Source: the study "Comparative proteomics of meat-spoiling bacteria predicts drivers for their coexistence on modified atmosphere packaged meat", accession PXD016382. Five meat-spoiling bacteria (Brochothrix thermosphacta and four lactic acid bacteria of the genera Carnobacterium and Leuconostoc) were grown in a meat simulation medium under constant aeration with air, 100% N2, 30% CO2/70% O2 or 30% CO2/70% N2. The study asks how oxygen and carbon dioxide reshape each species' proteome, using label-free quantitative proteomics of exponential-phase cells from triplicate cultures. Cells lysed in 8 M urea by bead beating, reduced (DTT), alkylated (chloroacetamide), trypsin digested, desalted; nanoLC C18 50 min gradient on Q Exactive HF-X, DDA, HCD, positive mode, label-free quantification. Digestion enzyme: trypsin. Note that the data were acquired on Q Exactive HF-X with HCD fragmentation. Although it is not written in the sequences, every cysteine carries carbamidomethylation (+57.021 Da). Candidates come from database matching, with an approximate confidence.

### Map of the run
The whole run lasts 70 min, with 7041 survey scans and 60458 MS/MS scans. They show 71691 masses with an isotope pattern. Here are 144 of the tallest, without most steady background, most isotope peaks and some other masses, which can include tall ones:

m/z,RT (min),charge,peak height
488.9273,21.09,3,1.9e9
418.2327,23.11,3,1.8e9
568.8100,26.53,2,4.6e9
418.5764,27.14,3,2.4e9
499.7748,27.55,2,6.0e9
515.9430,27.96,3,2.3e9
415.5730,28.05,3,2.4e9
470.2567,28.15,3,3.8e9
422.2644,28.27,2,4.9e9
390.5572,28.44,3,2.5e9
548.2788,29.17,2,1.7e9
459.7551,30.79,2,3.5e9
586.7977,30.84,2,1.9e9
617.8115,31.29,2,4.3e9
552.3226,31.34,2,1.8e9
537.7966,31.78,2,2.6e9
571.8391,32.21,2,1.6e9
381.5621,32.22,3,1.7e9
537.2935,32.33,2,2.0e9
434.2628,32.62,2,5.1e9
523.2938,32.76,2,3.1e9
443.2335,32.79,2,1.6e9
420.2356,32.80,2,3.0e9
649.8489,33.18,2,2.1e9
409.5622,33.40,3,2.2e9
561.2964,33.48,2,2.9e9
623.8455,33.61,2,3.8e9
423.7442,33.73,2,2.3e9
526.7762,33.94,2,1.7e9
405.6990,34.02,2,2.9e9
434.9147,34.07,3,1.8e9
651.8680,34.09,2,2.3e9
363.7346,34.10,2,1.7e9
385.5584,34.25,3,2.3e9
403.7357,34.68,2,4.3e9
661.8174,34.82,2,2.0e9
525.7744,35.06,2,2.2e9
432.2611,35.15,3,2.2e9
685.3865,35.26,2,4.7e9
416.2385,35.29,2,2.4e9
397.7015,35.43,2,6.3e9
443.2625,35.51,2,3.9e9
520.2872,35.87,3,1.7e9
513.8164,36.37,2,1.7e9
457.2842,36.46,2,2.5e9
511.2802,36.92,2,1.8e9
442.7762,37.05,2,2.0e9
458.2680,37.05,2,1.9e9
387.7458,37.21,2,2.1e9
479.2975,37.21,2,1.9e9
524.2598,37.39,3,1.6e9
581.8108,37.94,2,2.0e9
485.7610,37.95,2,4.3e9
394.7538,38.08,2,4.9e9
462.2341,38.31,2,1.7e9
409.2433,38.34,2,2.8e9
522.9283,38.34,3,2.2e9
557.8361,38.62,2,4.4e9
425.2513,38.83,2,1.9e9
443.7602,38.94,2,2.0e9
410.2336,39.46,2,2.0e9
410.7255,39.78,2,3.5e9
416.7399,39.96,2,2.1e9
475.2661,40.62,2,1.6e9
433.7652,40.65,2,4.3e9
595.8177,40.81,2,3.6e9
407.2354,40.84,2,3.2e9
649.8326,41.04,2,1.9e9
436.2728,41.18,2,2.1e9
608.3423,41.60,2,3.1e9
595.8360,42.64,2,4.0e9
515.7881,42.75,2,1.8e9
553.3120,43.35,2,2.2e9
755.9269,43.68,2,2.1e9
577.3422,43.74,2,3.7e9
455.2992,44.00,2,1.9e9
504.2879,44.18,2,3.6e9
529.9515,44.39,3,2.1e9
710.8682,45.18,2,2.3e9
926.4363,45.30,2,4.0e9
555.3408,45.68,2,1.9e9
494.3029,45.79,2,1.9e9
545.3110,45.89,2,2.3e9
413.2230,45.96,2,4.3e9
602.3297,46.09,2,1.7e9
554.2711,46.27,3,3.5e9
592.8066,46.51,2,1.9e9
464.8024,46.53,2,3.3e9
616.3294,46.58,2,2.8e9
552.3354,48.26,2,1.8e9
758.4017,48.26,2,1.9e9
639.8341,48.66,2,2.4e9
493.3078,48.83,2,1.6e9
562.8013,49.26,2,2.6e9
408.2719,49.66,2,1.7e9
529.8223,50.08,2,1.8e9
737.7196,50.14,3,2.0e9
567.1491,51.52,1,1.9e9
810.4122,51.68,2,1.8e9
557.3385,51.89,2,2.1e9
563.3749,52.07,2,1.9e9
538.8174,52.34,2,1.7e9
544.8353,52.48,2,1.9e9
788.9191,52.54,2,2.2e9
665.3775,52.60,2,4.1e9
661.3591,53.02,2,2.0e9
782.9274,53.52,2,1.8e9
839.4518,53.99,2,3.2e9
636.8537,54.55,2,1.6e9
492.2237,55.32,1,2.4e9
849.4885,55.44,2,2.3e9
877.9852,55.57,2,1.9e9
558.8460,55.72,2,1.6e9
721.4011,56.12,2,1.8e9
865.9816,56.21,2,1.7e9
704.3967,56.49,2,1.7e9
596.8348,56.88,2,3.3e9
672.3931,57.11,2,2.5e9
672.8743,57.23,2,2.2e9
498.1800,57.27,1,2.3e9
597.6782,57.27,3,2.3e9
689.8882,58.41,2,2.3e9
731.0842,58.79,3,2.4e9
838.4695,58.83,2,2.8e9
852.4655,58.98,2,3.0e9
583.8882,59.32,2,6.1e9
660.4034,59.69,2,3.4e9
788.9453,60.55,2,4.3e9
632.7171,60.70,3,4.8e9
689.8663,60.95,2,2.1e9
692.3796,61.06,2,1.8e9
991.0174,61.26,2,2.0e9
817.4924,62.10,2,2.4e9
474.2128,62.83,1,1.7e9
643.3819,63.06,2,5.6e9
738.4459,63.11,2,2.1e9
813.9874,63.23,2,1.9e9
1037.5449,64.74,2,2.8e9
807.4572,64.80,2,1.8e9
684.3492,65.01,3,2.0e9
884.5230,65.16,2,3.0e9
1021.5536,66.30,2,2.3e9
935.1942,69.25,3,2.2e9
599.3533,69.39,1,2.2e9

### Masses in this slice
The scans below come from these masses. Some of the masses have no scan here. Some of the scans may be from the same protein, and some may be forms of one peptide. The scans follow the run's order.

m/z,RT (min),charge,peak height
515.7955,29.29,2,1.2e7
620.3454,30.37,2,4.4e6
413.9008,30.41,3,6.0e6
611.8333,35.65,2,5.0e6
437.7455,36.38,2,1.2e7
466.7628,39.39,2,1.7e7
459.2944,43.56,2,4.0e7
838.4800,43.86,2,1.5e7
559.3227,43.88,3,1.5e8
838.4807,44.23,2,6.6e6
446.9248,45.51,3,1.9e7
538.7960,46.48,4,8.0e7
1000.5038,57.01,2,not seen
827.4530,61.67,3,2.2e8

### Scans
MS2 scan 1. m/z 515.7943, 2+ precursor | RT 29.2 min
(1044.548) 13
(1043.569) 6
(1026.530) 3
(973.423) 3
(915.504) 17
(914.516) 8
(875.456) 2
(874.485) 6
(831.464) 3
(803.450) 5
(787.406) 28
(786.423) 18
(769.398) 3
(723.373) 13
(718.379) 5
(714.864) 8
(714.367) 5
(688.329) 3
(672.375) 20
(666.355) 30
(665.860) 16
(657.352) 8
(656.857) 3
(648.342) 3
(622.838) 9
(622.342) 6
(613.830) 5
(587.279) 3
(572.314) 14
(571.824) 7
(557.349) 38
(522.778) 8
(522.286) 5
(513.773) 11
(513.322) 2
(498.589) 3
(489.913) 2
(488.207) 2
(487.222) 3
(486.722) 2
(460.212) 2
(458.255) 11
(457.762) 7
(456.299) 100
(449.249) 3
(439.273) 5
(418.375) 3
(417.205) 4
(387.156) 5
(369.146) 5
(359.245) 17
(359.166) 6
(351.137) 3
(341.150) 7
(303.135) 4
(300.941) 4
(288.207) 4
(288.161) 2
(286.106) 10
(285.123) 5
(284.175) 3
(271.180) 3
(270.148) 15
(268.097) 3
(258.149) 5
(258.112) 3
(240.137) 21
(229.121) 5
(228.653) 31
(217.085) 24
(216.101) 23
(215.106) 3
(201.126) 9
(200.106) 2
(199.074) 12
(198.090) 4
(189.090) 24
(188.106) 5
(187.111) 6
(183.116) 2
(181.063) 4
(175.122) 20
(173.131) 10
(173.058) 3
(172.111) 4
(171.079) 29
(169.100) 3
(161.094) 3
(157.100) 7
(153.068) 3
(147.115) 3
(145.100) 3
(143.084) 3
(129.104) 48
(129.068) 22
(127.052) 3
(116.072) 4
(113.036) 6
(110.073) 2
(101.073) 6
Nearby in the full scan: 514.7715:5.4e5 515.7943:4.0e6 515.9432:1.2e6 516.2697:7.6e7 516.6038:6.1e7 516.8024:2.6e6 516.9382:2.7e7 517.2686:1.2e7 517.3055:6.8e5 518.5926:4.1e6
Proposed peptide: GVAGTVYVHK [90%]
Protein: Dihydroxyacetone kinase, N-terminal domain (dhaK, A0A2X0QPI5)
Peak annotations: 110.07 imm(H); 129.10 a2; 147.12 y1; 157.10 b2; 284.18 y2; 648.34 b7; 786.42 y7-NH3; 803.45 y7; 874.49 y8
Probable co-eluting peptide: TNSTVEKNDTPAIR, charge 3, m/z 515.94; its peaks: 175.12 y1; 216.10 b2; 288.21 y2; 303.14 b3; 359.25 y3; 456.30 y4; 557.35 y5; 672.38 y6; 914.52 y8

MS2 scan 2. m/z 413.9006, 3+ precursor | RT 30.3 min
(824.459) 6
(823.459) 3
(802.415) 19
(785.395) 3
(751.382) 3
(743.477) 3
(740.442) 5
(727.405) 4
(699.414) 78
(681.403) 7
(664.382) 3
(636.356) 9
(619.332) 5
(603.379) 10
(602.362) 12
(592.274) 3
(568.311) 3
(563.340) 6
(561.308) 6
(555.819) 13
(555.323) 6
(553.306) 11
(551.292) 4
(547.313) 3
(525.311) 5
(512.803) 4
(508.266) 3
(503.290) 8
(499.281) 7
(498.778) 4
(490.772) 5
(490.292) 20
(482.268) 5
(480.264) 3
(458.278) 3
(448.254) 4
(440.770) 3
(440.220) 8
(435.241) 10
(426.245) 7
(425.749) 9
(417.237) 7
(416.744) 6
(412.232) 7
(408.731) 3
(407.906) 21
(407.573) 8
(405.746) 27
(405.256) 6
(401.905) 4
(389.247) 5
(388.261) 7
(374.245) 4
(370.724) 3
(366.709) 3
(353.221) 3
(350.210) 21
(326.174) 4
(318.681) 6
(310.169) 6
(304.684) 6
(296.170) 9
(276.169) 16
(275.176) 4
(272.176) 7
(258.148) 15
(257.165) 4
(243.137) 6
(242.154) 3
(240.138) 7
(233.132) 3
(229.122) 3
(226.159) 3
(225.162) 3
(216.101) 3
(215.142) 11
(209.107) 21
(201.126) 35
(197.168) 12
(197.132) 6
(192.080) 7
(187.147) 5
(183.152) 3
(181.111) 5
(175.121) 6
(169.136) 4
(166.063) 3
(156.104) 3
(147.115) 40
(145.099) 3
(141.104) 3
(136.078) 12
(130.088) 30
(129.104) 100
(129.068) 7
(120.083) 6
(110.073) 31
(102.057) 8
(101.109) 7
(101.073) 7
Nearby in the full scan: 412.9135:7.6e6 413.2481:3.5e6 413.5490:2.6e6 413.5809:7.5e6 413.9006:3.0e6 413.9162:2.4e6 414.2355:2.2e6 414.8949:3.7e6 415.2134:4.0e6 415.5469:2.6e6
Proposed peptide: TNGSHEIIIQK [99%]
Protein: Putative translation regulator (yvyE, A0A1D2LSU4)
Peak annotations: 101.07 imm(Q); 101.11 imm(K); 102.06 imm(E); 110.07 imm(H); 129.10 y1-H2O; 130.09 y1-NH3; 147.12 y1; 216.10 b2; 257.17 y2-H2O; 258.15 y2-NH3; 275.18 y2; 388.26 y3; 440.77 y7++; 512.80 y9++; 561.31 y10-NH3++; 743.48 y6

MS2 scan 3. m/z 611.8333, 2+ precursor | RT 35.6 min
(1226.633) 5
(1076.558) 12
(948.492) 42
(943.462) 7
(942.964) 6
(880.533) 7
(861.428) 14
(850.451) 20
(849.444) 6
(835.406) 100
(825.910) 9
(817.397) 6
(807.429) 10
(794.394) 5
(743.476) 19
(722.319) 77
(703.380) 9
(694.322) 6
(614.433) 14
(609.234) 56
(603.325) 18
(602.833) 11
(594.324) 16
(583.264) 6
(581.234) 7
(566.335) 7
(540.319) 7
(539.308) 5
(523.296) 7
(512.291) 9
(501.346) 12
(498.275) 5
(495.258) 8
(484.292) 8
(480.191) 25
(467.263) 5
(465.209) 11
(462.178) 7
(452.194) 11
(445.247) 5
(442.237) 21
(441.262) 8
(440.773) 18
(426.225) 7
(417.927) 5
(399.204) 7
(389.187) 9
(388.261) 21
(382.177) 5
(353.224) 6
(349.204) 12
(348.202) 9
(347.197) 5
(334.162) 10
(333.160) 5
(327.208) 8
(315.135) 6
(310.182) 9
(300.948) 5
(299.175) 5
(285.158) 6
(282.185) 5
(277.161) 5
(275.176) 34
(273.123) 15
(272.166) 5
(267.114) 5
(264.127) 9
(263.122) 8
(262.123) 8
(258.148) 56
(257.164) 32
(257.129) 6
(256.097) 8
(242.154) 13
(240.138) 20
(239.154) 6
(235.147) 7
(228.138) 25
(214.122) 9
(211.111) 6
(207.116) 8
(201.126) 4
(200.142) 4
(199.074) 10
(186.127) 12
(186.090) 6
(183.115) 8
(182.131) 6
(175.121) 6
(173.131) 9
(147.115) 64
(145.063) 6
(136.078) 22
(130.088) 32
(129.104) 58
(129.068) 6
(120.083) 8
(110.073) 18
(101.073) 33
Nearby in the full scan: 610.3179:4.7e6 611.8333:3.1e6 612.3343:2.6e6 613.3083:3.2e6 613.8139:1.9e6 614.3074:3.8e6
Compared with scan 2, the neutral mass is about 17.03 Da lighter. The peaks in common include scan 2's y1, y2, y3, y6 and y7++. Moved by the same mass: scan 2's b2 to 199.07.
Proposed peptide: TN[-17.0265]GSHEIIIQK [70%]
Protein: Putative translation regulator (yvyE, A0A1D2LSU4), if the peptide is right
Peak annotations: 101.07 imm(Q); 110.07 imm(H); 129.10 y1-H2O; 130.09 y1-NH3; 145.06 int GS; 147.12 y1; 199.07 b2; 242.15 int IQ; 256.10 b3; 257.16 y2-H2O; 258.15 y2-NH3; 267.11 int HE; 275.18 y2; 388.26 y3; 440.77 y7++; 452.19 a5; 462.18 b5-H2O; 480.19 b5; 484.29 y8++; 501.35 y4; 602.83 p-H2O++; 603.33 p-NH3++; 609.23 b6; 614.43 y5; 694.32 a7; 722.32 b7; 743.48 y6; 817.40 b8-H2O; 835.41 b8; 880.53 y7; 948.49 b9; 1076.56 b10

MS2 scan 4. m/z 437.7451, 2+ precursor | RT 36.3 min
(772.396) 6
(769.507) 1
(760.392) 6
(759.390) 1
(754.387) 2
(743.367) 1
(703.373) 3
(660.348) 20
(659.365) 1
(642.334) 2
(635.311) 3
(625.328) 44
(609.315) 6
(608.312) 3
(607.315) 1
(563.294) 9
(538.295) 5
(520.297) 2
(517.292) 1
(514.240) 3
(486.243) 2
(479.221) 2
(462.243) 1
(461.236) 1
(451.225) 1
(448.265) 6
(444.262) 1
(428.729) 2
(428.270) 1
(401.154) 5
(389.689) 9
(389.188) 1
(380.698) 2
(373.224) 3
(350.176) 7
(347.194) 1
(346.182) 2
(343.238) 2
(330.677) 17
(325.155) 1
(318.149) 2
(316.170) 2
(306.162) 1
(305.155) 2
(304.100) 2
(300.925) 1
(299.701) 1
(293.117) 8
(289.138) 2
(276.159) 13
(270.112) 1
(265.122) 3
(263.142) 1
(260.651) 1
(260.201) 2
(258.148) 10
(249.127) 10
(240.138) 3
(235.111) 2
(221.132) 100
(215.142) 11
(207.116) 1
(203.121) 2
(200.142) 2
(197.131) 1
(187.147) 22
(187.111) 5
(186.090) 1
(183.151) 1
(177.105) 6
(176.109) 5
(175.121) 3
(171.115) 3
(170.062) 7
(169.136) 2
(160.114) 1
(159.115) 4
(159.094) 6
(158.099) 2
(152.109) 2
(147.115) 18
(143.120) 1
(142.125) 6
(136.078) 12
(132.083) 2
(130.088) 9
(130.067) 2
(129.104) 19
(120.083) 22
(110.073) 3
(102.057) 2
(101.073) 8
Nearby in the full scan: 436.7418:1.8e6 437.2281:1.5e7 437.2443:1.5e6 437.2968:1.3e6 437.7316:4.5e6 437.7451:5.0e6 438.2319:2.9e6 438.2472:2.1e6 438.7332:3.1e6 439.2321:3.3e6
Proposed peptide: unidentified

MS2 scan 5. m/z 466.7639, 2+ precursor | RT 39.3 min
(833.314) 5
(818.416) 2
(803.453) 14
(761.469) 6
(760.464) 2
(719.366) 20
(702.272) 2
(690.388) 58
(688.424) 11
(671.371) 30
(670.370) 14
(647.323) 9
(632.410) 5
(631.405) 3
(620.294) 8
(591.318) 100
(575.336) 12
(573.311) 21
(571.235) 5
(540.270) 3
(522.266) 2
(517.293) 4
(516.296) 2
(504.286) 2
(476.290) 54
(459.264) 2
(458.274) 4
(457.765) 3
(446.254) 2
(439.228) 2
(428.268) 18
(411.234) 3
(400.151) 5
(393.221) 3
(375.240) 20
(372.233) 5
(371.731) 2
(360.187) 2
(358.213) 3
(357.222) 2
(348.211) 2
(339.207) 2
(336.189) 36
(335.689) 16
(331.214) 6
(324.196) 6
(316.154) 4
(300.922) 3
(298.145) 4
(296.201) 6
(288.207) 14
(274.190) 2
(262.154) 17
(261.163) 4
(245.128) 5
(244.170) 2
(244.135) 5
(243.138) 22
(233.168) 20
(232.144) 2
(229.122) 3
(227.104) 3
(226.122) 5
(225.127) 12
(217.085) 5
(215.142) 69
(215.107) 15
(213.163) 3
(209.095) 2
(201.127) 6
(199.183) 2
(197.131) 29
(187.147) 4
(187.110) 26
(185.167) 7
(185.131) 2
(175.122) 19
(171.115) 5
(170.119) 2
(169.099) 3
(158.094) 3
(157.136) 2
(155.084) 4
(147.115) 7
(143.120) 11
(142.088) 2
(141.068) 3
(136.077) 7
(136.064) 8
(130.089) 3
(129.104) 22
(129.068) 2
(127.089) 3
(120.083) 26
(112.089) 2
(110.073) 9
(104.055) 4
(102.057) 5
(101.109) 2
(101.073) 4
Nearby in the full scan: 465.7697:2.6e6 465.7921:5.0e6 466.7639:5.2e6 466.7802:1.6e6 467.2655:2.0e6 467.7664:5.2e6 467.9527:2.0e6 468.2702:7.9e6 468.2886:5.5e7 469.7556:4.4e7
Proposed peptide: ELVDTLSR [99%]
Protein: Dihydroxyacetone kinase, N-terminal domain (dhaK, A0A2X0QPI5)
Peak annotations: 102.06 a1; 112.09 imm(R-NH3); 158.09 y1-NH3; 175.12 y1; 185.17 int LV-CO; 187.11 int VD-CO; 201.13 int LS; 213.16 int LV; 215.11 int VD; 215.14 a2; 217.09 int DT; 225.13 b2-H2O; 243.14 b2; 245.13 y2-NH3; 262.15 y2; 298.15 int VDT-H2O; 316.15 int VDT; 324.20 b3-H2O; 358.21 y3-NH3; 375.24 y3; 439.23 b4-H2O; 458.27 y4-H2O; 459.26 y4-NH3; 476.29 y4; 540.27 b5-H2O; 573.31 y5-H2O; 591.32 y5; 671.37 b6; 690.39 y6

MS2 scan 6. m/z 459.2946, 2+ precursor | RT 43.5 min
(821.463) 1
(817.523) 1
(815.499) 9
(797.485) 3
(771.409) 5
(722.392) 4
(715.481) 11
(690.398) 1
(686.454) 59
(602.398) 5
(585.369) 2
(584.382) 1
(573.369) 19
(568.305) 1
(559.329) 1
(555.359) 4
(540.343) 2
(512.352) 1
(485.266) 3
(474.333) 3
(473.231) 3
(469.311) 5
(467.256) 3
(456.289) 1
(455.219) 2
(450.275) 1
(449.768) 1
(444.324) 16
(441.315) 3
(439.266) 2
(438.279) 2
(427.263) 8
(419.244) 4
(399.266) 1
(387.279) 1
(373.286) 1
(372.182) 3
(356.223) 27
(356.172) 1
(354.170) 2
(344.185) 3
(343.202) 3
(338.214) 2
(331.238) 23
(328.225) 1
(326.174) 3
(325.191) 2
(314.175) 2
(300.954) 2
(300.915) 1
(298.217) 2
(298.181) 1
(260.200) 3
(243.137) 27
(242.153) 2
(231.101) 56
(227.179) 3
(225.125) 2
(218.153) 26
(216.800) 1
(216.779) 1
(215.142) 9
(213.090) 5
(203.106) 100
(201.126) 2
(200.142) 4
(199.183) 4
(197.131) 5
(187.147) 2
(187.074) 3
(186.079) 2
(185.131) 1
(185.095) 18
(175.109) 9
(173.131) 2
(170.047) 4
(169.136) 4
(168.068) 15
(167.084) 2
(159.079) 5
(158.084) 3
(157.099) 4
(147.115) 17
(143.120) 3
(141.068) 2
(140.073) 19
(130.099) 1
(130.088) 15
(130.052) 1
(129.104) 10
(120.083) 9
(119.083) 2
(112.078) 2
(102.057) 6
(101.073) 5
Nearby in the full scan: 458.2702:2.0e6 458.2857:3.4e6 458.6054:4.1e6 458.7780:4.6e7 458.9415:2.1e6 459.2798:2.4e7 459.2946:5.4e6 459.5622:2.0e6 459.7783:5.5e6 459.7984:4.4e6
Proposed peptide: TTLQTIIK [99%]
Protein: tRNA (Adenine(22)-N(1))-methyltransferase (trmK, A0A1D2KNF6)
Peak annotations: 101.07 imm(Q); 129.10 y1-H2O; 130.09 y1-NH3; 147.12 y1; 175.11 a2; 185.10 b2-H2O; 203.11 b2; 260.20 y2; 298.18 b3-H2O; 325.19 int TLQ-H2O; 328.23 int TII; 343.20 int TLQ; 373.29 y3; 456.29 int LQTI; 474.33 y4; 584.38 y5-H2O; 585.37 y5-NH3; 602.40 y5; 715.48 y6
Probable co-eluting peptide: TELEIIAK, charge 2, m/z 458.78; its peaks: 218.15 y2; 231.10 b2; 331.24 y3; 344.19 b3; 444.32 y4; 473.23 b4; 573.37 y5; 686.45 y6; 815.50 y7

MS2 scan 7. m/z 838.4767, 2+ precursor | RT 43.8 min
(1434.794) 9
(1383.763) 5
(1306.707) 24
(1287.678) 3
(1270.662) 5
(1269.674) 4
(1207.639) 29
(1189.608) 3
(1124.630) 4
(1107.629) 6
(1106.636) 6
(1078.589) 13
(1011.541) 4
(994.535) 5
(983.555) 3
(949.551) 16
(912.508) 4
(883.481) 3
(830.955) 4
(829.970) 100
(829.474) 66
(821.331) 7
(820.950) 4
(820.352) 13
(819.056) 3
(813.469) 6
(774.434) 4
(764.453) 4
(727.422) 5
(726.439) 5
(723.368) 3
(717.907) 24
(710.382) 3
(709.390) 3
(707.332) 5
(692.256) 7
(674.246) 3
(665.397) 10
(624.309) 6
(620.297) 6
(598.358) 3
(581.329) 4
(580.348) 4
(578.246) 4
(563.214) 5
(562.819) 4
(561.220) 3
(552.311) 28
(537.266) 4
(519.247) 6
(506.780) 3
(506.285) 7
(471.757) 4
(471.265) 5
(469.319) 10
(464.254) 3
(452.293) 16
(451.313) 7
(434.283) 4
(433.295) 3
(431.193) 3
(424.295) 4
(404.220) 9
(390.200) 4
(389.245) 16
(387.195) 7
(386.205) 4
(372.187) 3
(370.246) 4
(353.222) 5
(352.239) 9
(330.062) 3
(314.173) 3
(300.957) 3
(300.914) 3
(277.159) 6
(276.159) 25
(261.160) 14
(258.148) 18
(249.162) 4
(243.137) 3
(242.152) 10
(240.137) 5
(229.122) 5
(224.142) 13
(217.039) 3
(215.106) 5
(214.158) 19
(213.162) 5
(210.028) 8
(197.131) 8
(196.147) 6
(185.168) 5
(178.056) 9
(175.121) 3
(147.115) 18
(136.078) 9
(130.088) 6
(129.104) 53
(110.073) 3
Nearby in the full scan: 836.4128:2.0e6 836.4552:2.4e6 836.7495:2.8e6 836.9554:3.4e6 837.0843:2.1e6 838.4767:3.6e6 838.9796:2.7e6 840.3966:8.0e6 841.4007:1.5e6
Proposed peptide: QLKVEEGQVIYIEK [99%]
Protein: Large ribosomal subunit protein bL21 (rplU, A0A1D2K1D8)
Peak annotations: 129.10 y1-H2O; 130.09 y1-NH3; 136.08 imm(Y); 147.12 y1; 185.17 int VI-CO; 213.16 int VI; 214.16 a2; 224.14 b2-H2O; 229.12 int VE; 242.15 b2; 243.14 int IE; 249.16 int IY-CO; 258.15 y2-H2O; 276.16 y2; 277.16 int IY; 352.24 b3-H2O; 353.22 b3-NH3; 370.25 b3; 389.25 y3; 451.31 b4-H2O; 452.29 b4-NH3; 469.32 b4; 506.29 b9++; 552.31 y4; 562.82 b10++; 580.35 b5-H2O; 581.33 b5-NH3; 598.36 b5; 665.40 y5; 709.39 b6-H2O; 710.38 b6-NH3; 717.91 y12++; 764.45 y6; 774.43 y13++; 829.47 p-H2O++; 829.97 p-NH3++; 949.55 y8; 994.54 b9-NH3; 1011.54 b9; 1078.59 y9; 1106.64 b10-H2O; 1107.63 b10-NH3; 1124.63 b10; 1189.61 y10-H2O; 1207.64 y10; 1269.67 b11-H2O; 1270.66 b11-NH3; 1287.68 b11; 1306.71 y11; 1383.76 b12-NH3; 1434.79 y12

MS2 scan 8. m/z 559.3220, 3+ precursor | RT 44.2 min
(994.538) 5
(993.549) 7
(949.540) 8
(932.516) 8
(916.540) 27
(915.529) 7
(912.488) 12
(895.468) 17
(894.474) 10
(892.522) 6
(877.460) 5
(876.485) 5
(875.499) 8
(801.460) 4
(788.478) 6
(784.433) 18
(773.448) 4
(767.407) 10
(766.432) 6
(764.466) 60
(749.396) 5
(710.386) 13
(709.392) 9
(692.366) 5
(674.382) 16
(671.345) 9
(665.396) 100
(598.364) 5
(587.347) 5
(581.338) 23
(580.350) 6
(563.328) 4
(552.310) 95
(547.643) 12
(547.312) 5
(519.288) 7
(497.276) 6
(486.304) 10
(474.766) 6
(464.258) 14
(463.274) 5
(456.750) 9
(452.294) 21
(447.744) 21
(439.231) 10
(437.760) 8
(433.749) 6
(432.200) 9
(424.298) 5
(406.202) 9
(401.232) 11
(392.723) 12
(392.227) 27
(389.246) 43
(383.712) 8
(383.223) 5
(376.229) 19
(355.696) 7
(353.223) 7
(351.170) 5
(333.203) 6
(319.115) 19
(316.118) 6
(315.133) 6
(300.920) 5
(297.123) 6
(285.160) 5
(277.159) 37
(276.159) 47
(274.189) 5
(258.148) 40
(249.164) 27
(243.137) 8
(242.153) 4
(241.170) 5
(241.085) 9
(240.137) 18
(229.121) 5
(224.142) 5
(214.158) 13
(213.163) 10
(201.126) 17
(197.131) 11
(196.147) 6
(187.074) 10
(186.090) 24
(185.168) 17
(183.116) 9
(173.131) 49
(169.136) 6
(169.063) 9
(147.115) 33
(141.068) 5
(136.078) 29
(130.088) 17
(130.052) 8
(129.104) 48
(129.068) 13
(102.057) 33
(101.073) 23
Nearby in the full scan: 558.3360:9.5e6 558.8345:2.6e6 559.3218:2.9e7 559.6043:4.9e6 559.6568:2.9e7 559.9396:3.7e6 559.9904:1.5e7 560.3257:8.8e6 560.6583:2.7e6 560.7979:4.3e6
Same neutral mass as scan 7, at another charge and at about the same time. Recurring here: that scan's b5, y1, y2, y3, y4, y5, y6 and y8.
Proposed peptide: QLKVEEGQVIYIEK [99%]
Protein: Large ribosomal subunit protein bL21 (rplU, A0A1D2K1D8)
Peak annotations: 101.07 a1; 102.06 imm(E); 129.10 y1-H2O; 130.09 y1-NH3; 136.08 imm(Y); 147.12 y1; 169.06 int EG-H2O; 185.17 int VI-CO; 186.09 int GQ; 187.07 int EG; 201.13 int VE-CO; 213.16 int VI; 214.16 a2; 224.14 b2-H2O; 229.12 int VE; 242.15 b2; 243.14 int IE; 249.16 int IY-CO; 258.15 y2-H2O; 276.16 y2; 277.16 int IY; 285.16 int GQV; 297.12 int EGQ-H2O; 315.13 int EGQ; 316.12 int EEG; 333.20 y5++; 353.22 b3-NH3; 355.70 b6-NH3++; 376.23 int VIY; 383.71 b7-H2O++; 389.25 y3; 392.72 b7++; 406.20 int YIE; 437.76 y7-H2O++; 447.74 b8-H2O++; 452.29 b4-NH3; 456.75 b8++; 497.28 b9-H2O++; 519.29 int IYIE; 552.31 y4; 580.35 b5-H2O; 581.34 b5-NH3; 598.36 b5; 665.40 y5; 709.39 b6-H2O; 710.39 b6-NH3; 764.47 y6; 767.41 b7-NH3; 784.43 b7; 875.50 y7-NH3; 892.52 y7; 894.47 b8-H2O; 895.47 b8-NH3; 912.49 b8; 932.52 y8-NH3; 949.54 y8; 993.55 b9-H2O; 994.54 b9-NH3

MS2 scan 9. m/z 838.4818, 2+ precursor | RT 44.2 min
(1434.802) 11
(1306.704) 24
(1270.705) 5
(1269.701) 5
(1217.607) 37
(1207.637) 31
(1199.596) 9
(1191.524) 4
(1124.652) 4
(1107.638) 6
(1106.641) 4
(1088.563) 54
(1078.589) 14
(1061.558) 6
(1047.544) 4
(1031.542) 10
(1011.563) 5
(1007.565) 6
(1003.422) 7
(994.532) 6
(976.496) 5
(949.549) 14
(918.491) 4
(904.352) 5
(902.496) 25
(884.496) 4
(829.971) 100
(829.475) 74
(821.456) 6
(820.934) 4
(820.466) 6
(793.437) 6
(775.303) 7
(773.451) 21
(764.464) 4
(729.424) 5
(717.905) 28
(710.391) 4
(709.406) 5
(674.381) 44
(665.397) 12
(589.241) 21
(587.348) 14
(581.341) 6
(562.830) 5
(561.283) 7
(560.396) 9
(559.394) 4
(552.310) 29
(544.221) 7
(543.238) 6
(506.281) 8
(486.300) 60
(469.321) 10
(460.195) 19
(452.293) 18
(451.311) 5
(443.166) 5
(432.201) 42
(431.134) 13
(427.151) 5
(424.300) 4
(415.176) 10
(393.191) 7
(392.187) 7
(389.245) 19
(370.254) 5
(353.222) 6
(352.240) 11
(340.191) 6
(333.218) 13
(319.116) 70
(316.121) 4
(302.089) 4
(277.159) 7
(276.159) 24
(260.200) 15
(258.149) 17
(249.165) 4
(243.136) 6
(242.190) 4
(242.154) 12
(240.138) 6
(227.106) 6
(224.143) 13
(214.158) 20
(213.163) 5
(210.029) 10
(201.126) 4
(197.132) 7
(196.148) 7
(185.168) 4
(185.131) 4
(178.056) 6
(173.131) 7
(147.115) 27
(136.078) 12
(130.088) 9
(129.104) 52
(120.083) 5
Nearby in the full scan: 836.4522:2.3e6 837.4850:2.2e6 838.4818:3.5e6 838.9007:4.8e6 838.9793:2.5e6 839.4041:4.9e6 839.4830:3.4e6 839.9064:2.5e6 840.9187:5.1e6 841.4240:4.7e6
Same neutral mass as scan 8, in a different charge state and at about the same time. Shared peaks include that scan's b2, y1, y2, y3, y4, y5, y6 and y8.
Proposed peptide: QLKVEEGQVIYIEK [99%]
Protein: Large ribosomal subunit protein bL21 (rplU, A0A1D2K1D8)
Peak annotations: 129.10 y1-H2O; 130.09 y1-NH3; 136.08 imm(Y); 147.12 y1; 214.16 a2; 224.14 b2-H2O; 242.15 b2; 258.15 y2-H2O; 276.16 y2; 316.12 int EEG; 352.24 b3-H2O; 353.22 b3-NH3; 370.25 b3; 389.25 y3; 451.31 b4-H2O; 452.29 b4-NH3; 469.32 b4; 506.28 b9++; 552.31 y4; 562.83 b10++; 581.34 b5-NH3; 665.40 y5; 717.91 y12++; 764.46 y6; 829.48 p-H2O++; 829.97 p-NH3++; 949.55 y8; 994.53 b9-NH3; 1011.56 b9; 1061.56 y9-NH3; 1078.59 y9; 1106.64 b10-H2O; 1124.65 b10; 1207.64 y10; 1269.70 b11-H2O; 1270.71 b11-H2O isotope; 1306.70 y11; 1434.80 y12

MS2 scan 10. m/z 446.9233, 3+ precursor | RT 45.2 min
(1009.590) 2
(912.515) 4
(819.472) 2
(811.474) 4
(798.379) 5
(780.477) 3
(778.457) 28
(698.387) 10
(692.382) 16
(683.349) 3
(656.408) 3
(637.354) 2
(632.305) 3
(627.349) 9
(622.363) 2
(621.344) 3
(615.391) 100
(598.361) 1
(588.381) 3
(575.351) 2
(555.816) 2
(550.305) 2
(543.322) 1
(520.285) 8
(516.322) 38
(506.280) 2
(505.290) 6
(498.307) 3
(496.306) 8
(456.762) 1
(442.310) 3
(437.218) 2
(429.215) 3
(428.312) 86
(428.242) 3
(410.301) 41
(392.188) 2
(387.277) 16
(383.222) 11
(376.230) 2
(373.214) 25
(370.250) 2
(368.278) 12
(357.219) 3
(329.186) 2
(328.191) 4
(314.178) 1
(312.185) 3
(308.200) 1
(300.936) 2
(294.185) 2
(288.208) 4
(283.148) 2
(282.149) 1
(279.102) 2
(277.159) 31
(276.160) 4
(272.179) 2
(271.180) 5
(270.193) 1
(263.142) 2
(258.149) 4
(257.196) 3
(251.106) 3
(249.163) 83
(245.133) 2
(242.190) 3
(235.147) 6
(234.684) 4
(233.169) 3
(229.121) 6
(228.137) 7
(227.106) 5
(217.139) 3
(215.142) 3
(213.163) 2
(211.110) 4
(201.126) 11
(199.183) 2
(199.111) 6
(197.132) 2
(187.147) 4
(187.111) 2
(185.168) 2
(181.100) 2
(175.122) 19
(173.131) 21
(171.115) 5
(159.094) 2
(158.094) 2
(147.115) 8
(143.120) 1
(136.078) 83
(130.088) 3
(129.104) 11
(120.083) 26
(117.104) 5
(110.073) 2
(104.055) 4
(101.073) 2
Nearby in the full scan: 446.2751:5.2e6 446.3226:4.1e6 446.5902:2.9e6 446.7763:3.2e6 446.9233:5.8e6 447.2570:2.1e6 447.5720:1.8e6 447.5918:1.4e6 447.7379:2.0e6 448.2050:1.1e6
Proposed peptide: LKTVVDYFPEK [98%]
Protein: tRNA (Adenine(22)-N(1))-methyltransferase (trmK, A0A1D2KNF6)
Peak annotations: 120.08 imm(F); 129.10 y1-H2O; 130.09 y1-NH3; 136.08 imm(Y); 147.12 y1; 187.11 y3++; 242.19 b2; 258.15 y2-H2O; 276.16 y2; 373.21 y3; 442.31 b4; 520.29 y4; 656.41 b6; 683.35 y5; 798.38 y6; 819.47 b7
Probable co-eluting peptide: VQTPTLAMIAHR, charge 3, m/z 446.58; its peaks: 175.12 y1; 228.14 b2; 312.19 y2; 329.19 b3; 383.22 y3; 496.31 y4; 627.35 y5; 698.39 y6; 811.47 y7

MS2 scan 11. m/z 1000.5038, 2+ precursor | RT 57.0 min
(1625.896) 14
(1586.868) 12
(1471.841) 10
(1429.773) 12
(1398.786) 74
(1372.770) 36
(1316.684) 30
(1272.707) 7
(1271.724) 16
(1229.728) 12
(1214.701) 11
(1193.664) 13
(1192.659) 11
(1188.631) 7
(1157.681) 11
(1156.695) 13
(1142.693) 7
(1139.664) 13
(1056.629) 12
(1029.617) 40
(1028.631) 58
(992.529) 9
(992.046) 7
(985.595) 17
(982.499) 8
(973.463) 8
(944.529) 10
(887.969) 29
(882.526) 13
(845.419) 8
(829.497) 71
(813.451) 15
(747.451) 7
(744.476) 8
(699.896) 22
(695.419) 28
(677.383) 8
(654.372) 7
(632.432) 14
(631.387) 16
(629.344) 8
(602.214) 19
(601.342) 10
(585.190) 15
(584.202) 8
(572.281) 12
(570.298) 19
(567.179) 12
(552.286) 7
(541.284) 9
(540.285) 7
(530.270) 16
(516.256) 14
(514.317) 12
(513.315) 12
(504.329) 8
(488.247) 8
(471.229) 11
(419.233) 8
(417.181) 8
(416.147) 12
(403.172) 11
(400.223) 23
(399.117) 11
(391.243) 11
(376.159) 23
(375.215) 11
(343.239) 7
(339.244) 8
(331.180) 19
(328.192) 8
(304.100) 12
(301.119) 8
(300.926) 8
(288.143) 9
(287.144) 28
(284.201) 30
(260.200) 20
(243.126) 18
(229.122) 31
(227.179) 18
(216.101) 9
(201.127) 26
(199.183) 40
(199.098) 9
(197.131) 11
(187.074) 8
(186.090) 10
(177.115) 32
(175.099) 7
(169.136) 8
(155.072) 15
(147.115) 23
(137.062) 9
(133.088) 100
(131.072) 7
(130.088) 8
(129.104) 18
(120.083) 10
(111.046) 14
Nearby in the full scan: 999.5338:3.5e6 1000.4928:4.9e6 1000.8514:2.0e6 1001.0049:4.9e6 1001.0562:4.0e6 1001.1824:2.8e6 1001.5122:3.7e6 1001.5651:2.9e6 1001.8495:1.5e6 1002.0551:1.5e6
Proposed peptide: ANDDGEPSGTAGVPMLEVLK [99%]
Protein: Putative translation regulator (yvyE, A0A1D2LSU4)
Peak annotations: 129.10 y1-H2O; 130.09 y1-NH3; 147.12 y1; 186.09 b2; 260.20 y2; 301.12 b3; 399.12 b4-NH3; 416.15 b4; 471.23 int PSGTAG; 584.20 b6-H2O; 585.19 b6-NH3; 602.21 b6; 699.90 y14++; 829.50 y7; 985.60 y9; 1056.63 y10; 1139.66 y11-H2O; 1157.68 y11; 1214.70 y12; 1398.79 y14
Probable co-eluting peptide: IIGMDVTDQPALDKLMIK, charge 2, m/z 1001.06; its peaks: 227.18 b2; 284.20 b3; 391.24 y3; 504.33 y4; 530.27 b5; 629.34 b6; 747.45 y6; 845.42 b8; 1028.63 y9; 1156.70 y10; 1271.72 y11; 1372.77 y12; 1471.84 y13; 1586.87 y14

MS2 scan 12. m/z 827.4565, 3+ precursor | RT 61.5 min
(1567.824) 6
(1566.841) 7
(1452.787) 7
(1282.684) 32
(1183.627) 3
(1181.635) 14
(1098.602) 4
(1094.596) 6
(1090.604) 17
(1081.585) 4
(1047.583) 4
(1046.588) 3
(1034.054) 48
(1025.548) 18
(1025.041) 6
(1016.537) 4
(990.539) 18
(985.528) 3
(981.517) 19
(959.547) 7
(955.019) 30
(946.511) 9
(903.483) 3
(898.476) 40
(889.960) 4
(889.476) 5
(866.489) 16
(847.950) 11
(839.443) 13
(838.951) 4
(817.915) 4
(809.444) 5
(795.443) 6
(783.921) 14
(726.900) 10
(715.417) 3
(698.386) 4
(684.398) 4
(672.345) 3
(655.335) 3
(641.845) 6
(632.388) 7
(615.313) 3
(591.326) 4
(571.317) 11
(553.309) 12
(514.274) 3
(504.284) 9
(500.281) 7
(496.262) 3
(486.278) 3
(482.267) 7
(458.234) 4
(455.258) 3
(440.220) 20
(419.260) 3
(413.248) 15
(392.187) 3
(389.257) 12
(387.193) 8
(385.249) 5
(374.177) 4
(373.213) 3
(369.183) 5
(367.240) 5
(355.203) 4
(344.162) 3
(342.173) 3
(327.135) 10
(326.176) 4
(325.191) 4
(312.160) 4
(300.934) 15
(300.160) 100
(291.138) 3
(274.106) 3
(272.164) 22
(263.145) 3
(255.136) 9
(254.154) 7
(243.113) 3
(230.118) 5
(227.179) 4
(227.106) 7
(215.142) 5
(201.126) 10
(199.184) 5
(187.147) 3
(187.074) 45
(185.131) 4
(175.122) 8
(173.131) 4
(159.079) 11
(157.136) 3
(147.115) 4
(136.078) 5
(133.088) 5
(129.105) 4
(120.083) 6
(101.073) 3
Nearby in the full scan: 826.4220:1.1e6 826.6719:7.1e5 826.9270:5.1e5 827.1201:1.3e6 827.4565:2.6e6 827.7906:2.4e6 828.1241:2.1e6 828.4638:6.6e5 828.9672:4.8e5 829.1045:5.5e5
Proposed peptide: DALLSALTQNGITSIDAYKDTLR selected as M+1 [90%]
Protein: peptidylprolyl isomerase (BTBSAS_90081, A0A1D2KYS8)
Peak annotations: 101.07 imm(Q); 136.08 imm(Y); 157.14 int AL-CO; 159.08 a2; 173.13 int LS-CO; 175.12 y1; 185.13 int AL; 187.07 b2; 187.15 int LT-CO; 199.18 int LL-CO; 201.13 int LS; 215.14 int LT; 227.18 int LL; 230.12 int TQ; 243.11 int QN; 272.16 a3; 300.16 b3; 344.16 int TQN; 373.21 int SALT; 385.25 a4; 387.19 int SIDA; 389.26 y3; 413.25 b4; 482.27 b5-H2O; 486.28 y4-H2O; 500.28 b5; 504.28 y4; 553.31 b6-H2O; 571.32 b6; 591.33 y10++; 632.39 y5; 641.85 y11++; 684.40 b7; 698.39 y12++; 726.90 y13++; 783.92 y14++; 795.44 y6; 838.95 y15-H2O++; 839.44 y15-NH3++; 847.95 y15++; 866.49 y7; 889.48 y16-H2O++; 889.96 y16-NH3++; 898.48 y16++; 946.51 y17-NH3++; 955.02 y17++; 981.52 y8; 990.54 y18++; 1025.04 y19-H2O++; 1025.55 y19-NH3++; 1034.05 y19++; 1081.59 y20-H2O++; 1090.60 y20++; 1094.60 y9; 1181.64 y10; 1282.68 y11; 1452.79 y13; 1566.84 y14

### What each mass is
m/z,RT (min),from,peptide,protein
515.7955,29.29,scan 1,GVAGTVYVHK,dhaK
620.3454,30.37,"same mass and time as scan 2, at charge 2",TNGSHEIIIQK,yvyE
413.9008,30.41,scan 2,TNGSHEIIIQK,yvyE
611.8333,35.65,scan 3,TN[-17.0265]GSHEIIIQK (uncertain),"yvyE, if the peptide is right"
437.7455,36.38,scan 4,unassigned,-
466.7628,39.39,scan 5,ELVDTLSR,dhaK
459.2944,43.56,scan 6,TTLQTIIK,trmK
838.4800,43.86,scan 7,QLKVEEGQVIYIEK,rplU
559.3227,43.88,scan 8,QLKVEEGQVIYIEK,rplU
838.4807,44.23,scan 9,QLKVEEGQVIYIEK,rplU
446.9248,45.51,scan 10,LKTVVDYFPEK,trmK
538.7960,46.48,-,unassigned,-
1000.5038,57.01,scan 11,ANDDGEPSGTAGVPMLEVLK,yvyE
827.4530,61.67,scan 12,DALLSALTQNGITSIDAYKDTLR selected as M+1,peptidylprolyl isomerase (A0A1D2KYS8)

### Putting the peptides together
- Scans 1 and 5: 2 peptides of Dihydroxyacetone kinase, N-terminal domain (dhaK, A0A2X0QPI5). These scans cover residues 149-158 and 237-244 of its 329 residues.
- Scans 2 and 11: 2 peptides of Putative translation regulator (yvyE, A0A1D2LSU4). These scans cover residues 10-20 and 68-87 of its 212 residues. Scan 3 may belong here too.
- Scans 6 and 10: 2 peptides of tRNA (Adenine(22)-N(1))-methyltransferase (trmK, A0A1D2KNF6). These scans cover residues 10-20 and 196-203 of its 233 residues.